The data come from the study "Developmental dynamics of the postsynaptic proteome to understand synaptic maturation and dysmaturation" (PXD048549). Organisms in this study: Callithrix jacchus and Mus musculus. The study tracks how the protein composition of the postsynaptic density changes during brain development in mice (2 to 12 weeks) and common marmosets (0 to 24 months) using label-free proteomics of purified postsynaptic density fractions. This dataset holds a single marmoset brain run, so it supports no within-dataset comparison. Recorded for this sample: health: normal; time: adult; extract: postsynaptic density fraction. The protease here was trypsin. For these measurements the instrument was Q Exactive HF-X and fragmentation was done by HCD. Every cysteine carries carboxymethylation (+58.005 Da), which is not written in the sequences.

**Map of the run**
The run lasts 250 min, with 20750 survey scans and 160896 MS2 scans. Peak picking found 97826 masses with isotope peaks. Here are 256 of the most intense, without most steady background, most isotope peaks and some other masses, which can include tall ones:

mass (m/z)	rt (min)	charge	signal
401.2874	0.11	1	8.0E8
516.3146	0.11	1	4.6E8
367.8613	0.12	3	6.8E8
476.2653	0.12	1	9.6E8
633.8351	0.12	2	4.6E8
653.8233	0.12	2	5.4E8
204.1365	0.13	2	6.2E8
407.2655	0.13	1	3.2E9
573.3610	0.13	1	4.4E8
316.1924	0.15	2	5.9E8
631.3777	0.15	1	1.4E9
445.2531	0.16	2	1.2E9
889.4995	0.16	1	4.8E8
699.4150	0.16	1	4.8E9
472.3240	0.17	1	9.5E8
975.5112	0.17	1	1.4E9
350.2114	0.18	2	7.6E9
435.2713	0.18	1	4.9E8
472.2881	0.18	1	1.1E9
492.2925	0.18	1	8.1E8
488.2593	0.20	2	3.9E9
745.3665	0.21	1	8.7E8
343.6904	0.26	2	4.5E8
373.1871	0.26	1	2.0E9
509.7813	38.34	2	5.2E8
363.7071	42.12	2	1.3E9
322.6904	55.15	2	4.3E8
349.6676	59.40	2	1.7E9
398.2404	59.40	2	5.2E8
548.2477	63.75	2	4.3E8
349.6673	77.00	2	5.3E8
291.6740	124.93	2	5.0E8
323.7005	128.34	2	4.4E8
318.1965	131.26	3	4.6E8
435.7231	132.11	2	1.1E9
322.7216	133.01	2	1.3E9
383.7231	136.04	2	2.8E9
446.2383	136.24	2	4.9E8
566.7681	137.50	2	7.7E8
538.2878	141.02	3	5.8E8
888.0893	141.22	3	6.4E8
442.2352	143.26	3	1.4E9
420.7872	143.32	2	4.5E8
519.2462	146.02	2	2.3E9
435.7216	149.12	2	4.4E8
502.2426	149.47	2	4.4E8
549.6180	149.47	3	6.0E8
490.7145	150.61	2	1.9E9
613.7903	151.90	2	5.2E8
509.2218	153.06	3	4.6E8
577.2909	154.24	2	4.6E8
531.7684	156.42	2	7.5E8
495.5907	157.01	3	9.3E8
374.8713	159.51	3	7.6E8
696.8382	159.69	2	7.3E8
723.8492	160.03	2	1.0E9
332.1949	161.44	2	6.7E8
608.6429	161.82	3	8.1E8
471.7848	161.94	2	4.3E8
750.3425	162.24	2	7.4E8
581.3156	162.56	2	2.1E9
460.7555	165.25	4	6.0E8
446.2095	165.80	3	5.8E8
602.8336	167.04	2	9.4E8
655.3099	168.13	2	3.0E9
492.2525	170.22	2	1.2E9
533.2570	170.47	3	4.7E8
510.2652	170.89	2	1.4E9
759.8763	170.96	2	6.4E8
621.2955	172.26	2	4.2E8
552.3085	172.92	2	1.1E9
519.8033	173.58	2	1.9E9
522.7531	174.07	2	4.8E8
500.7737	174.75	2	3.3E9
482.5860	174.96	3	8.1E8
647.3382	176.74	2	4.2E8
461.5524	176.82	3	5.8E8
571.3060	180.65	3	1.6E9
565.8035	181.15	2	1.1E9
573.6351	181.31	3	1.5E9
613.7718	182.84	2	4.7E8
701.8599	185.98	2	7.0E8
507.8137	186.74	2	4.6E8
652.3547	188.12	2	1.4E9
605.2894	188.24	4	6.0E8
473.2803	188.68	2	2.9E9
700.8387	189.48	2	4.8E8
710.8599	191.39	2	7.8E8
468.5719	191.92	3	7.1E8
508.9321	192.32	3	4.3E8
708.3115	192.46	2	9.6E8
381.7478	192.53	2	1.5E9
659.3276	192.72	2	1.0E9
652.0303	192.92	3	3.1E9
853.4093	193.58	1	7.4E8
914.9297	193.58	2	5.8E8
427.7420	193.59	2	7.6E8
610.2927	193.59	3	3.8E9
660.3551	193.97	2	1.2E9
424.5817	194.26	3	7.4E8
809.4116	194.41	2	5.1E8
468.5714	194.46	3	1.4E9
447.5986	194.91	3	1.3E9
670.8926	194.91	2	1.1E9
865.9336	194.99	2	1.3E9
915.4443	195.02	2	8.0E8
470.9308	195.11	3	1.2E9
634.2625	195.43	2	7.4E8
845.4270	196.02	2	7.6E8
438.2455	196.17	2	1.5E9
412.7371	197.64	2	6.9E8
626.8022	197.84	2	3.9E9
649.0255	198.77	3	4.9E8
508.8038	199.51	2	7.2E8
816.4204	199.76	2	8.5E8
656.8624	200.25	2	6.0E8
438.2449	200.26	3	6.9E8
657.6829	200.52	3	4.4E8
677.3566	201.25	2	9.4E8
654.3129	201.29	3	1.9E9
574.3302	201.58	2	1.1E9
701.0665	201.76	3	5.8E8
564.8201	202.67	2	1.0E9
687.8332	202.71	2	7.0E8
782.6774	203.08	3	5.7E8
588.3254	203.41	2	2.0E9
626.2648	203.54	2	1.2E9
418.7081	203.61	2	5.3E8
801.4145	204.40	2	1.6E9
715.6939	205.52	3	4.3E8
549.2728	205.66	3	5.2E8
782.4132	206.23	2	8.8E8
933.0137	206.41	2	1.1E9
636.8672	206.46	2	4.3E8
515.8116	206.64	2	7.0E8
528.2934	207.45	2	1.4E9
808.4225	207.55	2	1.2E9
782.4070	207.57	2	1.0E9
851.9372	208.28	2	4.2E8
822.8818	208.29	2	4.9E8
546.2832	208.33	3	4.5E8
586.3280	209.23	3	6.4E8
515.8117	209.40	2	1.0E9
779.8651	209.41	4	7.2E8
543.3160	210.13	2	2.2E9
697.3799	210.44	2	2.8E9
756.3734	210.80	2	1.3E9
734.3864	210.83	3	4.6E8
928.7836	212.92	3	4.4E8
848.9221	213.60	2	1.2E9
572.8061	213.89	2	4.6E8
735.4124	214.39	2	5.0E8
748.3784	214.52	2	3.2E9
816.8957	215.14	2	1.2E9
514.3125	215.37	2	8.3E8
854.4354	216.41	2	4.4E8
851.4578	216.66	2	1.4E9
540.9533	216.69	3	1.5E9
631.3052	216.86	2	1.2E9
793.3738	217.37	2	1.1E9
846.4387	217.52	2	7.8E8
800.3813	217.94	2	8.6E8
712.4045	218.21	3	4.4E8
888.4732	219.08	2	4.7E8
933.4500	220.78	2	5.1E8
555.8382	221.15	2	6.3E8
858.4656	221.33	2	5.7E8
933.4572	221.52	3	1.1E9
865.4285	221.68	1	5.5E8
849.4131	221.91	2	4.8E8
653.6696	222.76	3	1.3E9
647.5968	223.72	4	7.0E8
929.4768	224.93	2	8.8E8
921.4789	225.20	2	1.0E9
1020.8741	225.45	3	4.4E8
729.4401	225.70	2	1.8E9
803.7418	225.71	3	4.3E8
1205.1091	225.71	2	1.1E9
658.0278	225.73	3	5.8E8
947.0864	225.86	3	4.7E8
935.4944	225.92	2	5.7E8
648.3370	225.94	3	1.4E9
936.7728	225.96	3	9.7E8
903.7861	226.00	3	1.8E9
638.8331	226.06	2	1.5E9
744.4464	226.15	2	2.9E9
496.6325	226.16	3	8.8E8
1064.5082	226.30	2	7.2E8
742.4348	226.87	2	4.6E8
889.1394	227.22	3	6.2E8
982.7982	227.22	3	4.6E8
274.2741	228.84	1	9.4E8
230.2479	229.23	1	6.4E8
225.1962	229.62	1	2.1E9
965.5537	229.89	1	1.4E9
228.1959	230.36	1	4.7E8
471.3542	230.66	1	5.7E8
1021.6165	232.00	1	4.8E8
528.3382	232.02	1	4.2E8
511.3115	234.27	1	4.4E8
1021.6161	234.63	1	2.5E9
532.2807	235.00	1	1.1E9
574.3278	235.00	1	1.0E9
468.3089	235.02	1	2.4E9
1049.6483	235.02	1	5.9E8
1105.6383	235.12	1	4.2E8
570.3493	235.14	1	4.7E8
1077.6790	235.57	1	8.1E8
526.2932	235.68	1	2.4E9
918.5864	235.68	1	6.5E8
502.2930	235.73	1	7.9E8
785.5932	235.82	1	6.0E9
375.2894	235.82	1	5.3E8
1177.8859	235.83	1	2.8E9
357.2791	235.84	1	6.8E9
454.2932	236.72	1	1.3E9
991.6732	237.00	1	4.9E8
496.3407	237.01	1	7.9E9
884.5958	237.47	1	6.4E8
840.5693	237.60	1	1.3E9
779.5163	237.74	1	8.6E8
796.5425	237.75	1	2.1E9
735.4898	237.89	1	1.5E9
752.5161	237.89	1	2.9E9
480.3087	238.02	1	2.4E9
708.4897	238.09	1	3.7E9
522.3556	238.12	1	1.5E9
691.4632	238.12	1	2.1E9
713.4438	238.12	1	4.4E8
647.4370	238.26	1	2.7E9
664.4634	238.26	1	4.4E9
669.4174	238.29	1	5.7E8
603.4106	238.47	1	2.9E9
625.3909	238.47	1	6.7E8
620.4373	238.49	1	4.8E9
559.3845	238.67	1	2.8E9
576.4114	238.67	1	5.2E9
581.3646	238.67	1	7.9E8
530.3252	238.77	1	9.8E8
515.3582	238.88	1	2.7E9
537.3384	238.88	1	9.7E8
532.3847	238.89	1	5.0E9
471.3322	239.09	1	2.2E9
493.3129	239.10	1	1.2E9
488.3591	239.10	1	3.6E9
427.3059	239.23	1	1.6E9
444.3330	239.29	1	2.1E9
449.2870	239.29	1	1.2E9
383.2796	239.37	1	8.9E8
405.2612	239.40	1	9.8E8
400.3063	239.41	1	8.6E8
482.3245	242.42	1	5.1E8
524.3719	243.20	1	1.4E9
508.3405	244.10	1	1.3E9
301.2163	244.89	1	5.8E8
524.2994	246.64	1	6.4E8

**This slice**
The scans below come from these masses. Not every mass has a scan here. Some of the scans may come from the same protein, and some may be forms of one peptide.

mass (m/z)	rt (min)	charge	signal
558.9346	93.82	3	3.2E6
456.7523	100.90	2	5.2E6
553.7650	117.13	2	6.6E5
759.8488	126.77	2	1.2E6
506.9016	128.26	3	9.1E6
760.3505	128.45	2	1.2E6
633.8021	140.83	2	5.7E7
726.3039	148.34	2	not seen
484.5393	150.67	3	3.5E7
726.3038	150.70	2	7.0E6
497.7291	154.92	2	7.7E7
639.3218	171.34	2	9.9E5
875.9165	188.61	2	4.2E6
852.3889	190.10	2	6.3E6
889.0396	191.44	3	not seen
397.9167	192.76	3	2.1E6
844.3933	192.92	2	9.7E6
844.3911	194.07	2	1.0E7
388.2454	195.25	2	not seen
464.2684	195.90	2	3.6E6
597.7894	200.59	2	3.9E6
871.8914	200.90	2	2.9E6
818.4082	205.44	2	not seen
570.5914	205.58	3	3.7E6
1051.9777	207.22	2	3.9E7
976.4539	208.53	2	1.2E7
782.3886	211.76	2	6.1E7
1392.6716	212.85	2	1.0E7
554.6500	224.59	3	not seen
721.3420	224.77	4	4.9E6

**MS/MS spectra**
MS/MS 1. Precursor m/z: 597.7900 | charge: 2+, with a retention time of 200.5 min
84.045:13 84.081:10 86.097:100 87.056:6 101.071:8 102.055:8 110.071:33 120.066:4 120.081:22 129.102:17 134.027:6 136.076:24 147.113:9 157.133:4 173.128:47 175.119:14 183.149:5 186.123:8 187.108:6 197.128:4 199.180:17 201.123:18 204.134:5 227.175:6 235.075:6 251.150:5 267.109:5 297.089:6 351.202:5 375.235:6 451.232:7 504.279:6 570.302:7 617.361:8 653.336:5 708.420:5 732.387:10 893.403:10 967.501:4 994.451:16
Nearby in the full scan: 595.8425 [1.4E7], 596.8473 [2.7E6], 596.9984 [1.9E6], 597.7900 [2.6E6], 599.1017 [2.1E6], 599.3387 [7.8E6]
Peak identities:
y1 +R	175.119
y3 +SL	375.235
y4 +E	504.279
y5 +L	617.361
y6 +D	732.387
y7 +C	893.403
y8 +T	994.451
b2 +SL	201.123
a2	173.128
imm(E-H2O)	84.045
imm(L/I)	86.097
imm(E)	102.055
Top hit: SLTCDLESLR [99%]
From: Glial fibrillary acidic protein (GFAP, A0A8I3WB40)

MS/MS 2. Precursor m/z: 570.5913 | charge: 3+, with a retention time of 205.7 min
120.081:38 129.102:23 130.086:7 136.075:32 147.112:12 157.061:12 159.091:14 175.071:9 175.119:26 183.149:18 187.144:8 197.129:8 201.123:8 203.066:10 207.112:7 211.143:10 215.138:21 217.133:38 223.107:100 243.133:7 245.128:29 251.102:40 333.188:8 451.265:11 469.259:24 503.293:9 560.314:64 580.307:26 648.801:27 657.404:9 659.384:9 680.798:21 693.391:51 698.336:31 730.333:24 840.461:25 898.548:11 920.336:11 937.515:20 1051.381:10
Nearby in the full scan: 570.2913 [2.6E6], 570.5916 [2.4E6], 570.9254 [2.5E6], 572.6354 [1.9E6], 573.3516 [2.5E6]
Peak identities:
y1 +R	175.119
y3 +AS	333.188
y5 +GL	503.293
y6 +G	560.314
y7 +V	659.384
y13++	680.798
y14++ +V	730.333
b2 +SY	251.102
b8	920.336
b9 +M	1051.381
y13-CH4SO++	648.801
y14-CH4SO++	698.336
a2	223.107
imm(Y)	136.075
Top hit: SYVSQGEM[Oxidation]MVGGLASR and a sodium ion in place of a proton (+21.982 Da), position not fixed by the fragments [60%]; else SYVSQGEMM[Oxidation]VGGLASR + a sodium ion in place of a proton (+21.982 Da) (site open) [30%]
From: Glial fibrillary acidic protein (GFAP, A0A8I3WB40)

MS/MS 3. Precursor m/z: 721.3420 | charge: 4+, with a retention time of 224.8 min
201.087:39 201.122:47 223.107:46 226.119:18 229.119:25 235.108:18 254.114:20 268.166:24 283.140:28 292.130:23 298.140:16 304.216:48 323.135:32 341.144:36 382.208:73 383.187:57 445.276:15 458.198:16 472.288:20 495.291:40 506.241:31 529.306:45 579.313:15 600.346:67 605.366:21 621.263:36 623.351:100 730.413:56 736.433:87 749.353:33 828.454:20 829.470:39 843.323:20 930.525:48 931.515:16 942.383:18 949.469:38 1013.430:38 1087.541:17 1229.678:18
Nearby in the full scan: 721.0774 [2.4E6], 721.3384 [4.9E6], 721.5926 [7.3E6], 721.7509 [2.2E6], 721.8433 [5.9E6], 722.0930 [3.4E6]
Peak identities:
y4	506.241
y5 +D	621.263
y6 +K	749.353
y8 +SL	949.469
b2 +EA	201.087
b3-H2O	254.114
b4-H2O	341.144
Top hit: EAASYQEALERLEEEGQSLKDEMAR [60%]
From: Glial fibrillary acidic protein (GFAP, A0A8I3WB40), if the peptide is right
Looks chimeric with: EHINLGCDMDFDIAGPSIR [z=3] - y4 472.288, y5 529.306, y6 600.346, y8 828.454

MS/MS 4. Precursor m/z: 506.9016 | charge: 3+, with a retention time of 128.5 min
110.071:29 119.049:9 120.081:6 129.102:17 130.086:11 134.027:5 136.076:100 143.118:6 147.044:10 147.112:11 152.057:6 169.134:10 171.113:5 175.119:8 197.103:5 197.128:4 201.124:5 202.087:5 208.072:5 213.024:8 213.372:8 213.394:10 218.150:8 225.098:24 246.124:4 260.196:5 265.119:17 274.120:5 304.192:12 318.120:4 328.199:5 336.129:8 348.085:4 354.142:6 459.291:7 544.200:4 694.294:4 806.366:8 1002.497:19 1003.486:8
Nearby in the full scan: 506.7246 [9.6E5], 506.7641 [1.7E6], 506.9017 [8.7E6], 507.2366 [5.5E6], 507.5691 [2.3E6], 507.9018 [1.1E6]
Peak identities:
y1 +K	147.112
y2 +A	218.150
y4 +LQ	459.291
y7 +CAD	806.366
y9 +PV	1002.497
y1-H2O	129.102
y1-NH3	130.086
y2-NH3	201.124
y3-H2O	328.199
a2	265.119
int. PV-CO	169.134
int. SH-CO	197.103
int. PV	197.128
int. SH	225.098
int. ESH-H2O	336.129
int. CAD	348.085
int. ESH	354.142
imm(H)	110.071
imm(Y)	136.076
Top hit: YESHPVCADLQAK [90%]
From: Coiled-coil-helix-coiled-coil-helix domain-containing protein 3, mitochondrial (CHCHD3, U3BXU1)

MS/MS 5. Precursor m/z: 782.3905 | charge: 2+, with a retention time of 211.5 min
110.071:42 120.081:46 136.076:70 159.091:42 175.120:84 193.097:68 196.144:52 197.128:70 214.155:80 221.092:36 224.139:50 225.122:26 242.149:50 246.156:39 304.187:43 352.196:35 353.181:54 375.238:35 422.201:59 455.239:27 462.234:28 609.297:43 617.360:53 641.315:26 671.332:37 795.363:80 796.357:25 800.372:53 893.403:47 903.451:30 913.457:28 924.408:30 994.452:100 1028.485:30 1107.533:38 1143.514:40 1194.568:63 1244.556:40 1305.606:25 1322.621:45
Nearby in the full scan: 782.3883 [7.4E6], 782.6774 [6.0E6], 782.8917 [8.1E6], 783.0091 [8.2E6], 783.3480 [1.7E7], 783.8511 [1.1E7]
Relative to scan 1, this peptide measures about 369.20 Da heavier. Shared peaks include that scan's y1, y3, y5, y7 and y8.
Peak identities:
y1 +R	175.120
y3 +SL	375.238
y5 +LE	617.360
y7 +CD	893.403
y8 +T	994.452
y9 +L	1107.533
y10 +S	1194.568
y11 +Q	1322.621
b2 +QL	242.149
y11-NH3	1305.606
b2-H2O	224.139
b2-NH3	225.122
b3-H2O	352.196
b3-NH3	353.181
a2	214.155
Top hit: QLQSLTCDLESLR [99%]
From: Glial fibrillary acidic protein (GFAP, A0A8I3WB40)
Looks chimeric with: AFVHWYVGEGM[Oxidation]EEGEFSEAR [z=3] - y2 246.156, b4 455.239, y4 462.234, y5 609.297, b5 641.315, y7 795.363, b7 903.451, y8 924.408

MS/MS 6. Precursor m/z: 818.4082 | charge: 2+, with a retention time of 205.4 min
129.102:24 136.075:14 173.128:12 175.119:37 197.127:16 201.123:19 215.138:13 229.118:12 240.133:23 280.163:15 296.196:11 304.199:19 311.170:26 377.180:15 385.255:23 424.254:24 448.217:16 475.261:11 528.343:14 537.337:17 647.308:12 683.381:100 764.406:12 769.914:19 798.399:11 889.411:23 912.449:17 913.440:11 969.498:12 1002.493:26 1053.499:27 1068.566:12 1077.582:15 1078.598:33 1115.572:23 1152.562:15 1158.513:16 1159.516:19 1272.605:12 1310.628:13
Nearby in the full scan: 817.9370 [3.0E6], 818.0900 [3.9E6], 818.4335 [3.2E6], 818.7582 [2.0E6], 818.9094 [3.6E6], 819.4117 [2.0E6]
Peak identities:
y1 +R	175.119
y6	764.406
y9 +SSD	1053.499
y10 +V	1152.562
y12 +SA	1310.628
y12-NH3++	647.308
Top hit: EPVSAVSSDITFPMR [90%]
From: Adhesion G protein-coupled receptor B2 (ADGRB2, A0A2R8PJV8)

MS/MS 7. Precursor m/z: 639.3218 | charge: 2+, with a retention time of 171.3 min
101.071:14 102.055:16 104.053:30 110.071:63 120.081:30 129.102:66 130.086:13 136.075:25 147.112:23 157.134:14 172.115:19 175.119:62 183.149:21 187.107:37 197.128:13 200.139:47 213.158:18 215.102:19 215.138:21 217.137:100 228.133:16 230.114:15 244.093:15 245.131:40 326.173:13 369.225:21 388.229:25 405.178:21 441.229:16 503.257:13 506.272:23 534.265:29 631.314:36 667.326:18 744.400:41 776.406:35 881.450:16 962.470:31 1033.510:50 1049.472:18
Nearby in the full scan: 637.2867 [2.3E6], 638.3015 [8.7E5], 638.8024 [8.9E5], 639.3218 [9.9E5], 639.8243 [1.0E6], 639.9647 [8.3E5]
Peak identities:
y1 +R	175.119
y7	776.406
y9 +GE	962.470
y10 +A	1033.510
b2 +ML	245.131
a2	217.137
int. GEG	244.093
imm(Q)	101.071
imm(E)	102.055
imm(M)	104.053
Top hit: MLAGEGMSQVVR [90%]
From: Adhesion G protein-coupled receptor B2 (ADGRB2, A0A2R8PJV8)

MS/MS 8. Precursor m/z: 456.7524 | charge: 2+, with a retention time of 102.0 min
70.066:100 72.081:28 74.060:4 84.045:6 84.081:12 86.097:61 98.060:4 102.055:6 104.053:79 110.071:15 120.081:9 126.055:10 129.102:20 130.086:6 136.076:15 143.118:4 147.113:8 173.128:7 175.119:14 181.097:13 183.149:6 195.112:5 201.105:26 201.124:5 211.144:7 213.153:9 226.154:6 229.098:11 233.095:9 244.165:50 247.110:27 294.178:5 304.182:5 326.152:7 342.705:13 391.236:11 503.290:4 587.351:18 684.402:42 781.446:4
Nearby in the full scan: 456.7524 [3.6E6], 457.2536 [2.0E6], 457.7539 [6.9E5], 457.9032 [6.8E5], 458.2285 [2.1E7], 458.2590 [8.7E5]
Peak identities:
y1 +R	175.119
y5	587.351
y5++	294.178
y6 +P	684.402
y6++	342.705
y7 +P	781.446
y7++	391.236
b2 +MP	229.098
b3 +P	326.152
a2	201.105
int. PL-CO	183.149
int. PP	195.112
int. PL	211.144
imm(P)	70.066
imm(T)	74.060
imm(L/I)	86.097
imm(M)	104.053
Top hit: MPPPLTTR [98%]
From: Glial fibrillary acidic protein (GFAP, A0A8I3WB40)

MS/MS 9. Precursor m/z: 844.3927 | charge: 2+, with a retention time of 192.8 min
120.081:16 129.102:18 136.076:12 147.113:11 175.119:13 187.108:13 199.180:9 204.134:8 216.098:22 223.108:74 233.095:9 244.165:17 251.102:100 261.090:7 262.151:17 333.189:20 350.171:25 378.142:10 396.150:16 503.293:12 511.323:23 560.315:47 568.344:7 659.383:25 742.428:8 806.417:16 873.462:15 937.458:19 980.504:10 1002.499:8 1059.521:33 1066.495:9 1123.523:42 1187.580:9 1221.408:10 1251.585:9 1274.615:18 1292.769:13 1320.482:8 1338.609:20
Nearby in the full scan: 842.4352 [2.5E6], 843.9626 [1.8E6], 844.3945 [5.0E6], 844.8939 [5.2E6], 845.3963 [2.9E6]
Peak identities:
y1 +R	175.119
y2 +S	262.151
y3 +A	333.189
y5 +GL	503.293
y6 +G	560.315
y7 +V	659.383
y8 +M[Oxidation]	806.417
y9 +M	937.458
y10 +E	1066.495
y11 +G	1123.523
y12 +Q	1251.585
y13 +S	1338.609
b2 +SY	251.102
b3 +V	350.171
y9-CH4SO	873.462
y10-CH4SO	1002.499
y11-CH4SO	1059.521
y12-CH4SO	1187.580
y13-CH4SO	1274.615
a2	223.108
int. VS	187.108
int. SQ	216.098
int. EM-CO	233.095
int. EM	261.090
imm(Y)	136.076
Top hit: SYVSQGEMM[Oxidation]VGGLASR [95%]
From: Glial fibrillary acidic protein (GFAP, A0A8I3WB40)

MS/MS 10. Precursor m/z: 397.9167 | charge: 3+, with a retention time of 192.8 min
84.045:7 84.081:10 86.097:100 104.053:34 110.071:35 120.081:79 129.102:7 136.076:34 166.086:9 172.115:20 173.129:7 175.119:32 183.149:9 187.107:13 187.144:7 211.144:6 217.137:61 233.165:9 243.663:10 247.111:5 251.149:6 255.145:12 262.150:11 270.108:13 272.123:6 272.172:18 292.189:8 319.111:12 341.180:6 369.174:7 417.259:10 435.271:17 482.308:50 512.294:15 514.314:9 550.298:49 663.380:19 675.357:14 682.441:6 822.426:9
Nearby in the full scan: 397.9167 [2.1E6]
Peak identities: none made
Top hit: no reliable match

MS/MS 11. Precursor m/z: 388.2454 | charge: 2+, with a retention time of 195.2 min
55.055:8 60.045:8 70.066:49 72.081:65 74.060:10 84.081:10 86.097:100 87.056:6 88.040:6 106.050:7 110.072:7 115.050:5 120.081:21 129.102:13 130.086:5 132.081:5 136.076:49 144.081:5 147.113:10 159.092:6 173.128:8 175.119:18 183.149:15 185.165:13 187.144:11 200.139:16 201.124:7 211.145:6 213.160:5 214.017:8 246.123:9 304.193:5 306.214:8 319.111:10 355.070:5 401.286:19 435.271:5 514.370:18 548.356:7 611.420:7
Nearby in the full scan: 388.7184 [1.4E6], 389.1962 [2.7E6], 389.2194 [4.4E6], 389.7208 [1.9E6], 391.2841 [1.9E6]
Peak identities: none made
Top hit: no confident match

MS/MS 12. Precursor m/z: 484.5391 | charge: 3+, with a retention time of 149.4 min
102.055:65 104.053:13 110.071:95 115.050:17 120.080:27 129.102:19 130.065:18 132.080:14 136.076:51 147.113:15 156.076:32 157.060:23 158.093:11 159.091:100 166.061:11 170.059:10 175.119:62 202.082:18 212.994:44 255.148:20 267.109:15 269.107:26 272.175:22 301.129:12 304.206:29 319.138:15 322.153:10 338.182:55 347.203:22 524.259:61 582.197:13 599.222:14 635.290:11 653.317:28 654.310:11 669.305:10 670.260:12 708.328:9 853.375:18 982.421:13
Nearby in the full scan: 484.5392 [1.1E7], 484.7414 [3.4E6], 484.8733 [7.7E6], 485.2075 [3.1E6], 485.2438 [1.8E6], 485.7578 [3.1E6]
Peak identities:
y1 +R	175.119
y2 +Y	338.182
y3 +W	524.259
y6 +AEE	853.375
y7 +E	982.421
b2 +SN	202.082
b5 +MHE	599.222
b6 +A	670.260
y1-NH3	158.093
y4-H2O	635.290
b5-NH3	582.197
int. HE	267.109
int. MH	269.107
imm(E)	102.055
imm(M)	104.053
imm(H)	110.071
imm(Y)	136.076
imm(W)	159.091
Top hit: SNMHEAEEWYR [99%]
From: Glial fibrillary acidic protein (GFAP, A0A8I3WB40)

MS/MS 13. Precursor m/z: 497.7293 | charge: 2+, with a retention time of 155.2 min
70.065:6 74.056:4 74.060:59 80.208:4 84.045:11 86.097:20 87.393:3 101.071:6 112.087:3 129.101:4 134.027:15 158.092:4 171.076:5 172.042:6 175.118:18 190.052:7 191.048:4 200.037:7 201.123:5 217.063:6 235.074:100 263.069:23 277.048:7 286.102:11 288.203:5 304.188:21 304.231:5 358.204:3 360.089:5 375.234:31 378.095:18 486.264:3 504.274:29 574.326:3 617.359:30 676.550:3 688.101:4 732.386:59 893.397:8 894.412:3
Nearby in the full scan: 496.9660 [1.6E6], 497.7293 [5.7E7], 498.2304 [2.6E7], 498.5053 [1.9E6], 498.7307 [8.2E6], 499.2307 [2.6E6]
Relative to scan 1, the neutral mass is about 200.12 Da lighter. The peaks in common include scan 1's y1, y3, y4, y5, y6 and y7.
Peak identities:
y1 +R	175.118
y2 +L	288.203
y3 +S	375.234
y4 +E	504.274
y5 +L	617.359
y6 +D	732.386
y7 +C	893.397
b2 +TC	263.069
b3 +D	378.095
y1-NH3	158.092
y3-NH3	358.204
y4-H2O	486.264
a1	74.060
a2	235.074
int. SL	201.123
int. CD	277.048
imm(E-H2O)	84.045
imm(L/I)	86.097
imm(R-NH3)	112.087
Top hit: TCDLESLR [99%]
From: Glial fibrillary acidic protein (GFAP, A0A8I3WB40)

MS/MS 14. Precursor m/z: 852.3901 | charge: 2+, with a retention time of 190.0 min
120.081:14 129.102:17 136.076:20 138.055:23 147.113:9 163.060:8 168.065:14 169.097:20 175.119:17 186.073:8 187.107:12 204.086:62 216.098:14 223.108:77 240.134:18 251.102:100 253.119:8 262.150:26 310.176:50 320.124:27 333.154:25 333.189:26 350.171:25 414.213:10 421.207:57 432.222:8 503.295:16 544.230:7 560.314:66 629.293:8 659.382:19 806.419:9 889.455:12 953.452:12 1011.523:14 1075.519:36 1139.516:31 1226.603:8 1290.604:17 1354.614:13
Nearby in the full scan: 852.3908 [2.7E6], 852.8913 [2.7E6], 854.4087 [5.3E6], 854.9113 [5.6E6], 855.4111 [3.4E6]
Compared with scan 9, the neutral mass is about 15.99 Da heavier. Recurring here: that scan's b3, y1, y2, y3, y5, y6, y7 and y8. Shifted by that mass: scan 9's y9 to 953.452, y11 to 1139.516, y13 to 1354.614.
Peak identities:
y1 +R	175.119
y2 +S	262.150
y3 +A	333.189
y5 +GL	503.295
y6 +G	560.314
y7 +V	659.382
y8 +M[Oxidation]	806.419
y9 +M[Oxidation]	953.452
y11 +GE	1139.516
y13 +SQ	1354.614
b2 +SY	251.102
b3 +V	350.171
y9-CH4SO	889.455
y11-CH4SO	1075.519
y13-CH4SO	1290.604
a2	223.108
int. VS-H2O	169.097
int. VS	187.107
int. SQ	216.098
imm(Y)	136.076
Top hit: SYVSQGEM[Oxidation]M[Oxidation]VGGLASR [99%]
From: Glial fibrillary acidic protein (GFAP, A0A8I3WB40)

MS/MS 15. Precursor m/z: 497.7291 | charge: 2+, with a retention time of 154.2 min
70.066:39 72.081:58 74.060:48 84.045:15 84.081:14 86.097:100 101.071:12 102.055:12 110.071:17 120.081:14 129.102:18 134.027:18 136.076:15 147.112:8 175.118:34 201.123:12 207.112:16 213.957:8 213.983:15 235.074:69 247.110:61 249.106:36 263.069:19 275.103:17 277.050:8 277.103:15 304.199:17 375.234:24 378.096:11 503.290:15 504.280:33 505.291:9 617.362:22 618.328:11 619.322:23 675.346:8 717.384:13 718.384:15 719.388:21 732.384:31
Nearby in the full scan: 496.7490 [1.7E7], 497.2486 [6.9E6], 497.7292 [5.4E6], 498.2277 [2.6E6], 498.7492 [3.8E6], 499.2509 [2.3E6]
The same precursor as scan 13. The peaks in common include scan 13's b2, b3, y1, y3, y4, y5 and y6.
Peak identities:
y1 +R	175.118
y3 +SL	375.234
y4 +E	504.280
y5 +L	617.362
y6 +D	732.384
b2 +TC	263.069
b3 +D	378.096
a1	74.060
a2	235.074
int. SL	201.123
int. CD	277.050
imm(E-H2O)	84.045
imm(L/I)	86.097
imm(E)	102.055
Top hit: TCDLESLR [98%]
From: Glial fibrillary acidic protein (GFAP, A0A8I3WB40)

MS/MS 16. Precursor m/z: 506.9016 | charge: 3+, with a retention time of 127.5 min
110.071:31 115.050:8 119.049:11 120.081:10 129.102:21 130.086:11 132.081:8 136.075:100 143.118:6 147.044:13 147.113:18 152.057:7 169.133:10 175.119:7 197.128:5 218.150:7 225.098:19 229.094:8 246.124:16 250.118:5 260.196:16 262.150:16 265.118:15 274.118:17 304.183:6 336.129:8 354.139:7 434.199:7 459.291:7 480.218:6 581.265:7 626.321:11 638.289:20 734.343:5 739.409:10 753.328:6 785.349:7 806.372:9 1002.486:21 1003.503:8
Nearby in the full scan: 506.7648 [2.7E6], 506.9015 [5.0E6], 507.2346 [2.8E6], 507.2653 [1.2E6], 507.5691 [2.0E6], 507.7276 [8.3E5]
The same precursor as scan 4. Shared peaks include scan 4's y1, y2, y4, y7 and y9.
Peak identities:
y1 +K	147.113
y2 +A	218.150
y4 +LQ	459.291
y7 +CAD	806.372
y9 +PV	1002.486
y1-H2O	129.102
y1-NH3	130.086
a2	265.118
int. PV-CO	169.133
int. PV	197.128
int. SH	225.098
int. ESH-H2O	336.129
int. ESH	354.139
imm(H)	110.071
imm(Y)	136.075
Top hit: YESHPVCADLQAK [90%]
From: Coiled-coil-helix-coiled-coil-helix domain-containing protein 3, mitochondrial (CHCHD3, U3BXU1)

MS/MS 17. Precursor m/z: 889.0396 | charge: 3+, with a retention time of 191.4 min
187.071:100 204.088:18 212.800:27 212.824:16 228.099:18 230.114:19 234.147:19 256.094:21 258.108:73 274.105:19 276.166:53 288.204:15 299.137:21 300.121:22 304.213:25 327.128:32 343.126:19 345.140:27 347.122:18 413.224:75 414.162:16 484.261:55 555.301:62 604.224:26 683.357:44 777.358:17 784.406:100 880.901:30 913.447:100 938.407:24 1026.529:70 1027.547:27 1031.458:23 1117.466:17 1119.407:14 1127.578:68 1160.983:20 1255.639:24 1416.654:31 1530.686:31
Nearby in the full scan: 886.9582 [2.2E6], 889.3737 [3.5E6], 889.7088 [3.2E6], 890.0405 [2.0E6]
Peak identities:
y2 +TR	276.166
y3 +H	413.224
y4 +A	484.261
y5 +A	555.301
y6 +Q	683.357
y7 +T	784.406
y8 +E	913.447
y9 +L	1026.529
y10 +T	1127.578
y11 +Q	1255.639
y12 +C	1416.654
y13 +N	1530.686
y15++ +TE	880.901
y16++ +D	938.407
y17++ +W	1031.458
y19++ +GD	1117.466
y20++ +S	1160.983
b2 +AD	187.071
b3 +A	258.108
b4 +S	345.140
b7 +SGD	604.224
b4-H2O	327.128
b5-H2O	414.162
a3	230.114
int. DAS-H2O	256.094
int. DAS	274.105
int. SSGD	347.122
Top hit: ADASSGDWDTENCQTLETQAAHTR [99%]
From: Adhesion G protein-coupled receptor B2 (ADGRB2, A0A2R8PJV8)

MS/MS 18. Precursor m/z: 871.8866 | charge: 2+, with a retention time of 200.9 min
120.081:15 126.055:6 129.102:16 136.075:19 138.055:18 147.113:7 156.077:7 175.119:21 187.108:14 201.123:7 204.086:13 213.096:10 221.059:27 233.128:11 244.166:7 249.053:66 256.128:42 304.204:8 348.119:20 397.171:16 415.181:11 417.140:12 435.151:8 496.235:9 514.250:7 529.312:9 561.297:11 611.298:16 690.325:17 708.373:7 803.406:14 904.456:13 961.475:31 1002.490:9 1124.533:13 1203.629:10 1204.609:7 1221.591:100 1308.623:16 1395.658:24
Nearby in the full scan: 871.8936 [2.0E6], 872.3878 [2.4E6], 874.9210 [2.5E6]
Peak identities:
y1 +R	175.119
y5	529.312
y6 +C	690.325
y7 +L	803.406
y8 +T	904.456
y9 +G	961.475
y10 +Y	1124.533
y11 +P	1221.591
y11++	611.298
y12 +S	1308.623
y13 +S	1395.658
b2 +SC	249.053
b3 +V	348.119
b4 +S	435.151
b4-H2O	417.140
a2	221.059
int. VS	187.108
imm(Y)	136.075
Top hit: SCVSSPYGTLCSGPLR [99%]
From: Adhesion G protein-coupled receptor B2 (ADGRB2, A0A2R8PJV8)

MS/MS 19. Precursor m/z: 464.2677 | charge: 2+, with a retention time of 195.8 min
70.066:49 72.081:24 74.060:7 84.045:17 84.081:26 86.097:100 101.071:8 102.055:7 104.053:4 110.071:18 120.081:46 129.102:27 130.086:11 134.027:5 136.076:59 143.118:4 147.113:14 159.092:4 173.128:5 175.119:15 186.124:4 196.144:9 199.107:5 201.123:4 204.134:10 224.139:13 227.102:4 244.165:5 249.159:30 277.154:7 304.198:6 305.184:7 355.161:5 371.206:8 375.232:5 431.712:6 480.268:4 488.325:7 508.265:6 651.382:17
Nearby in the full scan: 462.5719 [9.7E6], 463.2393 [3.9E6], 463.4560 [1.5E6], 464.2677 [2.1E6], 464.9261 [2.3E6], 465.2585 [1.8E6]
Peak identities:
y1 +R	175.119
y3 +SL	375.232
y4 +L	488.325
y5 +Y	651.382
b2 +YL	277.154
a2	249.159
imm(L/I)	86.097
imm(Y)	136.076
Top hit: YLYLSLR [95%]
From: Adhesion G protein-coupled receptor B2 (ADGRB2, A0A2R8PJV8)

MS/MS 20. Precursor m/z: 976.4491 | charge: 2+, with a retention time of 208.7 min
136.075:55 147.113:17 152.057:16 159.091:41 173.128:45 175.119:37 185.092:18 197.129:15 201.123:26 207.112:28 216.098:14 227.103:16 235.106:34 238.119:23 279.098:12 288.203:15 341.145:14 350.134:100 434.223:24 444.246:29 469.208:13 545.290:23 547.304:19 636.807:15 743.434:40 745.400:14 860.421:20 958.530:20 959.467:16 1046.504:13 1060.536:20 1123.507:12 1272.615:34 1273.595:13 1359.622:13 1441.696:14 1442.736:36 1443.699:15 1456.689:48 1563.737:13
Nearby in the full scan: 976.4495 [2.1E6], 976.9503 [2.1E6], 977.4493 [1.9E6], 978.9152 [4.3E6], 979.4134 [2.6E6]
Peak identities:
y7	860.421
b4-H2O	341.145
imm(Y)	136.075
Top hit: EAASYQEALERLEEEGQ [55%]; else MEDGVGCLETAEEAKRR [15%]
From: Glial fibrillary acidic protein (GFAP, A0A8I3WB40), if the peptide is right

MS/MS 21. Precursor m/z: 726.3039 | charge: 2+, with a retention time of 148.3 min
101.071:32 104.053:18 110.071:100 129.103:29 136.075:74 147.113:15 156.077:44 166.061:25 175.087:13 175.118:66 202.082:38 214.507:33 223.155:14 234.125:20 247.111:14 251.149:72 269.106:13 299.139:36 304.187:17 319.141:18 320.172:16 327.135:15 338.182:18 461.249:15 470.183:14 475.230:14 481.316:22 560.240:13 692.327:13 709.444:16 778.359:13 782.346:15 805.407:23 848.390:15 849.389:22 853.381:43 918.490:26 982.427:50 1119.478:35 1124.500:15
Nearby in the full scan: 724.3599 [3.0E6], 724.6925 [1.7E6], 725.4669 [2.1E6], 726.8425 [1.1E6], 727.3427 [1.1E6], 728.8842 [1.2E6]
The same neutral mass as scan 12, at another charge. Shared peaks include scan 12's b2, y1, y2, y6 and y7.
Peak identities:
y1 +R	175.118
y2 +Y	338.182
y5 +EEW	782.346
y6 +A	853.381
y7 +E	982.427
y8 +H	1119.478
y8++	560.240
b2 +SN	202.082
b4 +MH	470.183
y2-H2O	320.172
int. MH	269.106
imm(M)	104.053
imm(H)	110.071
imm(Y)	136.075
Top hit: SNMHEAEEWYR [99%]
From: Glial fibrillary acidic protein (GFAP, A0A8I3WB40)

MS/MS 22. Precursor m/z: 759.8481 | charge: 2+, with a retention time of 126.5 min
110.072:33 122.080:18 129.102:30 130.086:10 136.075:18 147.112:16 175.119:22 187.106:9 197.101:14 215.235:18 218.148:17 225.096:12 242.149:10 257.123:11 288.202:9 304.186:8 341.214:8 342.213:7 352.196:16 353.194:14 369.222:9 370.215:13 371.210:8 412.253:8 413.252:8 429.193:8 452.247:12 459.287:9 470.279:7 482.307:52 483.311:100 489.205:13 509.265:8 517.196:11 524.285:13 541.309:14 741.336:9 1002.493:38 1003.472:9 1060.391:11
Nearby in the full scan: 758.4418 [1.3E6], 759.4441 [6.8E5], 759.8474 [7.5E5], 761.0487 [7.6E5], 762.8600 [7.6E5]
The same neutral mass as scan 4, in a different charge state, but 2 min earlier. Shared peaks include that scan's y1, y2, y4 and y9.
Peak identities:
y1 +K	147.112
y2 +A	218.148
y4 +LQ	459.287
y9	1002.493
b4	517.196
b9	1060.391
y1-H2O	129.102
y1-NH3	130.086
a4	489.205
imm(H)	110.072
imm(Y)	136.075
Top hit: YESHPVCADLQAK [90%]
From: Coiled-coil-helix-coiled-coil-helix domain-containing protein 3, mitochondrial (CHCHD3, U3BXU1)

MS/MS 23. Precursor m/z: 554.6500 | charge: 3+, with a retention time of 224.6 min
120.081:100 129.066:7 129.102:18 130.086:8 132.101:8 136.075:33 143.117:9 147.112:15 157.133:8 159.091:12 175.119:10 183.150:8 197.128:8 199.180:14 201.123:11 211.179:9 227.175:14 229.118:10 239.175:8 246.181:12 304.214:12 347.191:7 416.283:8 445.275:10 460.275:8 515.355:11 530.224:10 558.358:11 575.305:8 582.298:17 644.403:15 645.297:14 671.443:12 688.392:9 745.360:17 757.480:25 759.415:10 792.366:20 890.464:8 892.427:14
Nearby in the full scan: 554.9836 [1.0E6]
Peak identities:
y1 +K	147.112
y4 +LQG	445.275
y5 +L	558.358
y6 +L	671.443
b5	582.298
b6 +Y	745.360
b7 +F	892.427
y1-H2O	129.102
y1-NH3	130.086
int. PV	197.128
int. LL-CO	199.180
int. LL	227.175
imm(F)	120.081
imm(Y)	136.075
Top hit: NRPVDYFVLLLQGK [99%]
From: Metal transporter CNNM1 (Cnnm1, Q0GA42, Mus musculus)
Looks chimeric with: KNICQFLLEVGIVK [z=3] - y2 246.181, y4 416.283, y5 515.355, b5 645.297, y7 757.480, b6 792.366

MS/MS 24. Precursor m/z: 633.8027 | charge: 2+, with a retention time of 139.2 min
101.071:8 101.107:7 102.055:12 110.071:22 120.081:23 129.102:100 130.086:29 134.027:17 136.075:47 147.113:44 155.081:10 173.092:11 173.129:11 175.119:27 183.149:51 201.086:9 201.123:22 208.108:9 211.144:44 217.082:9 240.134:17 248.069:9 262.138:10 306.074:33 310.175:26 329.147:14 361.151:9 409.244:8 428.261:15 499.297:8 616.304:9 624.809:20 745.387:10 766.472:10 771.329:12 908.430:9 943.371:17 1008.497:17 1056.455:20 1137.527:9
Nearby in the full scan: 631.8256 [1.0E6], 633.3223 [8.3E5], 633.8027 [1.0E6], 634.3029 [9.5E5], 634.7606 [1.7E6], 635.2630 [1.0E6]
Peak identities:
y1 +R	175.119
y6	745.387
y7 +Y	908.430
b2 +EA	201.086
a1	102.055
a2	173.092
imm(Q)	101.071
imm(Y)	136.075
Top hit: EAASYQEALER [90%]
From: Glial fibrillary acidic protein (GFAP, A0A8I3WB40)

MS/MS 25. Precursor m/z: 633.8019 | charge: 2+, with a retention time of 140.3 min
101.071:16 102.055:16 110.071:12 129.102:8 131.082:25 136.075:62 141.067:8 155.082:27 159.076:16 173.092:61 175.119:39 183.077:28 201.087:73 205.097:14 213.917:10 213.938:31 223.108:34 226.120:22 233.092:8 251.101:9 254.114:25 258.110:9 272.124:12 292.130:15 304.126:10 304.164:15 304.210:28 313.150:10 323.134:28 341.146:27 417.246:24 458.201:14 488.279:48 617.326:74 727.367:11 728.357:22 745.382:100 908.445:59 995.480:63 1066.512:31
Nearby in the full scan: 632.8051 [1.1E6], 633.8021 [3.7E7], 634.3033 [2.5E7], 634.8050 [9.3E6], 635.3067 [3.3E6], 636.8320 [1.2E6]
Same precursor as scan 24. The peaks in common include that scan's b2, y1, y6 and y7.
Peak identities:
y1 +R	175.119
y2 +E	304.164
y3 +L	417.246
y4 +A	488.279
y5 +E	617.326
y6 +Q	745.382
y7 +Y	908.445
y8 +S	995.480
y9 +A	1066.512
b2 +EA	201.087
b3 +A	272.124
y6-H2O	727.367
y6-NH3	728.357
b2-H2O	183.077
b3-H2O	254.114
b4-H2O	341.146
a1	102.055
a2	173.092
int. AS-CO	131.082
int. AS-H2O	141.067
int. AS	159.076
int. SY-CO	223.108
int. SY-H2O	233.092
int. SY	251.101
int. QE	258.110
int. YQ	292.130
imm(Q)	101.071
imm(Y)	136.075
Top hit: EAASYQEALER [99%]
From: Glial fibrillary acidic protein (GFAP, A0A8I3WB40)

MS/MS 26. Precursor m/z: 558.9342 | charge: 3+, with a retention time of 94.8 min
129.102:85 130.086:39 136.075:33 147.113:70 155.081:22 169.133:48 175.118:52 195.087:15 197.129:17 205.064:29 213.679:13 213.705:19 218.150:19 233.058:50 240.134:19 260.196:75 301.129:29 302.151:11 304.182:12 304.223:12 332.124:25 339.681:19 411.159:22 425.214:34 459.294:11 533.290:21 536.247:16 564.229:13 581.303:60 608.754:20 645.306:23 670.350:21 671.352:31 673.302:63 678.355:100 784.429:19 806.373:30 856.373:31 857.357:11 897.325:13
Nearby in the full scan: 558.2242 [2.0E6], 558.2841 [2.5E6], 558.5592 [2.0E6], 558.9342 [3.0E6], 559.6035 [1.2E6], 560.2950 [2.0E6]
Against scan 4, the neutral mass is about 156.10 Da heavier. The peaks in common include that scan's y1, y2, y4 and y7.
Peak identities:
y1 +K	147.113
y2 +A	218.150
y4 +LQ	459.294
y7 +CAD	806.373
b4	536.247
b5 +H	673.302
b10++	608.754
y1-H2O	129.102
y1-NH3	130.086
a5	645.306
int. VCA	332.124
imm(Y)	136.075
Top hit: RYESHPVCADLQAK [90%]
From: Coiled-coil-helix-coiled-coil-helix domain-containing protein 3, mitochondrial (CHCHD3, U3BXU1)

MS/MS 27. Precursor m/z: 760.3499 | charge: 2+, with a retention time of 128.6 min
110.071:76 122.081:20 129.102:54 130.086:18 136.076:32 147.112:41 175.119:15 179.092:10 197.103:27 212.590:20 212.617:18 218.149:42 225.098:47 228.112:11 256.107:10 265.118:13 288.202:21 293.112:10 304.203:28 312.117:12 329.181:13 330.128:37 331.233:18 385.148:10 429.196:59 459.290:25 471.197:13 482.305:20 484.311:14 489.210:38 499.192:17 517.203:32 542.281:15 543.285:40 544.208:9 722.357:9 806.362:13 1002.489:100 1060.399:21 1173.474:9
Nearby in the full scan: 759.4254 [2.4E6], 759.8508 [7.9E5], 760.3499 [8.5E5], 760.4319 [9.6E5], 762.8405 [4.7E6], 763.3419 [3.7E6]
Peak identities:
y1 +K	147.112
y2 +A	218.149
y4 +LQ	459.290
y7 +CAD	806.362
y9 +PV	1002.489
b2 +YE	293.112
b4 +SH	517.203
b9	1060.399
b10 +L	1173.474
y1-H2O	129.102
y1-NH3	130.086
y3-NH3	329.181
b4-H2O	499.192
a2	265.118
a4	489.210
int. SH-CO	197.103
int. SH	225.098
int. PVCAD	544.208
imm(H)	110.071
imm(Y)	136.076
Top hit: YESHPVCADLQAK as its M+1 isotope [99%]
From: Coiled-coil-helix-coiled-coil-helix domain-containing protein 3, mitochondrial (CHCHD3, U3BXU1)

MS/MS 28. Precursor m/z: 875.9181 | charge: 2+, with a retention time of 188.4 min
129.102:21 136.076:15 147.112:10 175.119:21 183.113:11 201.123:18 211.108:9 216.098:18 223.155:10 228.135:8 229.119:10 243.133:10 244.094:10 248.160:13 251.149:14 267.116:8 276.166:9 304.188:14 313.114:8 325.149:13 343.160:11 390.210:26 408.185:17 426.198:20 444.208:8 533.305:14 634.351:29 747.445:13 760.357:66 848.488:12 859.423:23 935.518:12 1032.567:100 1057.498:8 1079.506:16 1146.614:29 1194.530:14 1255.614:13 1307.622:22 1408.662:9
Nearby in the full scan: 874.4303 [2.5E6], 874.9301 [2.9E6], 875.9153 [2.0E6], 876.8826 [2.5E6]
Peak identities:
y1 +R	175.119
y5	533.305
y6 +T	634.351
y7 +I	747.445
y8 +T	848.488
y9 +S	935.518
y10 +P	1032.567
y11 +N	1146.614
y12 +C	1307.622
y13 +T	1408.662
b2 +EV	229.119
b3 +N	343.160
b4 +T	444.208
b2-H2O	211.108
b3-H2O	325.149
b4-H2O	426.198
a2	201.123
int. NT	216.098
Top hit: EVNTCNPSTITGTLSR [99%]
From: Adhesion G protein-coupled receptor B2 (ADGRB2, A0A2R8PJV8)

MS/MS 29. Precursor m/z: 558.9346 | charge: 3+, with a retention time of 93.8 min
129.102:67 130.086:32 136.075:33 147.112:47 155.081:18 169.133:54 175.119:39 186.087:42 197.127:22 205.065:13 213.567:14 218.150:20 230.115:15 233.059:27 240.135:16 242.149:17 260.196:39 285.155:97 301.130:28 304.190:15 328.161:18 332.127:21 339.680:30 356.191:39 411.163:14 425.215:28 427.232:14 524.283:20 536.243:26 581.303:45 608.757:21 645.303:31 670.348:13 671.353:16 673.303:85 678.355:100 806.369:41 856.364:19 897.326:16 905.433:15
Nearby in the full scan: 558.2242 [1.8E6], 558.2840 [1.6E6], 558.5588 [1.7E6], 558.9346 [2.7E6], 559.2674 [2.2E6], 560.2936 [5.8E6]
The same precursor as scan 26. Shared peaks include that scan's b4, b5, b10++, y1, y2 and y7.
Peak identities:
y1 +K	147.112
y2 +A	218.150
y7	806.369
y8 +V	905.433
b4	536.243
b5 +H	673.303
b10++	608.757
y1-H2O	129.102
y1-NH3	130.086
int. VCA	332.127
imm(Y)	136.075
Top hit: RYESHPVCADLQAK [99%]
From: Coiled-coil-helix-coiled-coil-helix domain-containing protein 3, mitochondrial (CHCHD3, U3BXU1)

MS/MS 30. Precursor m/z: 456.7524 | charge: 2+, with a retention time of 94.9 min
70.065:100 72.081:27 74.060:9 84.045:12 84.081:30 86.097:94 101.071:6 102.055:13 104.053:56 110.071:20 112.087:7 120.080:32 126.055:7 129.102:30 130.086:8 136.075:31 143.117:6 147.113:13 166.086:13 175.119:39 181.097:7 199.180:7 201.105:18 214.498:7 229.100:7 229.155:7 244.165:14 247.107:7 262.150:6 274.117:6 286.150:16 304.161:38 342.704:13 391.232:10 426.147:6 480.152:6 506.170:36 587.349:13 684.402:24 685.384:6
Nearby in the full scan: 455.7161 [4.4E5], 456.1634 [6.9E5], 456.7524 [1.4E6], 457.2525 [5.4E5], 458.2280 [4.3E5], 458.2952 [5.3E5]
The same precursor as scan 8, but 7 min earlier. Recurring here: that scan's b2, y1, y5, y6, y6++ and y7++.
Peak identities:
y1 +R	175.119
y5	587.349
y6 +P	684.402
y6++	342.704
y7++ +P	391.232
b2 +MP	229.100
a2	201.105
imm(P)	70.065
imm(T)	74.060
imm(L/I)	86.097
imm(M)	104.053
imm(R-NH3)	112.087
Top hit: MPPPLTTR [95%]
From: Glial fibrillary acidic protein (GFAP, A0A8I3WB40)

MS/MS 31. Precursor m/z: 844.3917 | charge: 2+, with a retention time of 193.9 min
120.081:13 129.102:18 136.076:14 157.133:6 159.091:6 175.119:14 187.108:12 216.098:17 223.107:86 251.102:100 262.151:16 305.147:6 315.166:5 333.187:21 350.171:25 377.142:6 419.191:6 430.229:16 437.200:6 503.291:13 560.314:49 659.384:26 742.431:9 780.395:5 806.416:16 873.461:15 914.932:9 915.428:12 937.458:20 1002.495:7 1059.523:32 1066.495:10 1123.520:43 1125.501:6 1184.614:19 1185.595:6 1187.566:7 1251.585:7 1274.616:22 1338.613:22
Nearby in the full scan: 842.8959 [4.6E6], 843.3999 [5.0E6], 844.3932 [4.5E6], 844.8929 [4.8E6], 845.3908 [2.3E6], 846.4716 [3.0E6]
Same precursor as scan 9. Recurring here: scan 9's y6, y7, y8, y9, y10, y11, y12 and y13.
Peak identities:
y1 +R	175.119
y2 +S	262.151
y3 +A	333.187
y5 +GL	503.291
y6 +G	560.314
y7 +V	659.384
y8 +M[Oxidation]	806.416
y9 +M	937.458
y10 +E	1066.495
y11 +G	1123.520
y12 +Q	1251.585
y13 +S	1338.613
b2 +SY	251.102
b3 +V	350.171
b4 +S	437.200
y9-CH4SO	873.461
y11-CH4SO	1059.523
y13-CH4SO	1274.616
b4-H2O	419.191
a2	223.107
int. VS	187.108
int. SQ	216.098
int. VSQ	315.166
imm(Y)	136.076
Top hit: SYVSQGEMM[Oxidation]VGGLASR [95%]
From: Glial fibrillary acidic protein (GFAP, A0A8I3WB40)

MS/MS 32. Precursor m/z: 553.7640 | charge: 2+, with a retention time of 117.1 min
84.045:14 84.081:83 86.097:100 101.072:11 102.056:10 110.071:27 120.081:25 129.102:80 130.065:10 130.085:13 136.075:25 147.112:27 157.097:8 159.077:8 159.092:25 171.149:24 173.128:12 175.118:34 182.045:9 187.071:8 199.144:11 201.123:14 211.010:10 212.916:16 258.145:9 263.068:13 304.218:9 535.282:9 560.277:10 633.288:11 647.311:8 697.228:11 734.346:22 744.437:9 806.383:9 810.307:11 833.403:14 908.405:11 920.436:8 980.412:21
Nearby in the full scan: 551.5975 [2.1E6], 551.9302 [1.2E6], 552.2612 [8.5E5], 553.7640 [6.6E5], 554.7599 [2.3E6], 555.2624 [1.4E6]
Peak identities:
y1 +R	175.118
y6	560.277
y7 +S	647.311
y8 +S	734.346
y9 +V	833.403
y10 +S	920.436
imm(E-H2O)	84.045
imm(E)	102.056
imm(W)	159.092
Top hit: WSVSSGGAAER [99%]
From: Adhesion G protein-coupled receptor B2 (ADGRB2, A0A2R8PJV8)

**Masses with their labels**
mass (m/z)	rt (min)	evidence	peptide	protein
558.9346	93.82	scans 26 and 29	RYESHPVCADLQAK	CHCHD3
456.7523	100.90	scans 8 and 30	MPPPLTTR	GFAP
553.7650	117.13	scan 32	WSVSSGGAAER	ADGRB2
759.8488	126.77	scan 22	YESHPVCADLQAK	CHCHD3
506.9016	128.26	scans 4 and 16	YESHPVCADLQAK	CHCHD3
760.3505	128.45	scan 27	YESHPVCADLQAK as its M+1 isotope	CHCHD3
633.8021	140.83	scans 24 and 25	EAASYQEALER	GFAP
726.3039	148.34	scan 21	SNMHEAEEWYR	GFAP
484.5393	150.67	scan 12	SNMHEAEEWYR	GFAP
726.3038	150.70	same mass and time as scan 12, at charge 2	SNMHEAEEWYR	GFAP
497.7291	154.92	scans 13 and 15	TCDLESLR	GFAP
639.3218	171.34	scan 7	MLAGEGMSQVVR	ADGRB2
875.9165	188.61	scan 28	EVNTCNPSTITGTLSR	ADGRB2
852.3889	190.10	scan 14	SYVSQGEM[Oxidation]M[Oxidation]VGGLASR	GFAP
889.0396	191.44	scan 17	ADASSGDWDTENCQTLETQAAHTR	ADGRB2
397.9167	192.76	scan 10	unlabelled	-
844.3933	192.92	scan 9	SYVSQGEMM[Oxidation]VGGLASR	GFAP
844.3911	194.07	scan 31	SYVSQGEMM[Oxidation]VGGLASR	GFAP
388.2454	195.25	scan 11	unlabelled	-
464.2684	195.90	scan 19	YLYLSLR	ADGRB2
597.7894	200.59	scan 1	SLTCDLESLR	GFAP
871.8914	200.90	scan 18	SCVSSPYGTLCSGPLR	ADGRB2
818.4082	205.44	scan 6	EPVSAVSSDITFPMR	ADGRB2
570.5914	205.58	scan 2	SYVSQGEM[Oxidation]MVGGLASR + a sodium ion in place of a proton (+21.982 Da) (site open) (site uncertain)	GFAP
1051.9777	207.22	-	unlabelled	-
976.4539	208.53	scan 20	EAASYQEALERLEEEGQ (uncertain)	GFAP, if the peptide is right
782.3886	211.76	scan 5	QLQSLTCDLESLR	GFAP
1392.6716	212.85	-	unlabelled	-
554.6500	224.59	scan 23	NRPVDYFVLLLQGK	Cnnm1
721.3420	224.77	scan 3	EAASYQEALERLEEEGQSLKDEMAR (uncertain)	GFAP, if the peptide is right

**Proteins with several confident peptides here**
- Scans 1, 2, 5, 8, 9, 12, 13, 14, 15, 21, 24, 25, 30 and 31: 7 peptides of Glial fibrillary acidic protein (GFAP, A0A8I3WB40). These scans cover residues 45-60, 73-80, 279-289, 319-331 and 351-361 of its 516 residues. Scans 3 and 20 may belong here too.
- Scans 4, 16, 22, 26, 27 and 29: 2 peptides of Coiled-coil-helix-coiled-coil-helix domain-containing protein 3, mitochondrial (CHCHD3, U3BXU1). These scans cover residues 181-194 of its 232 residues.
- Scans 6, 7, 17, 18, 19, 28 and 32: 7 peptides of Adhesion G protein-coupled receptor B2 (ADGRB2, A0A2R8PJV8). These scans cover residues 336-351, 595-601, 610-621, 730-744, 883-906, 1259-1274 and 1511-1521 of its 1586 residues.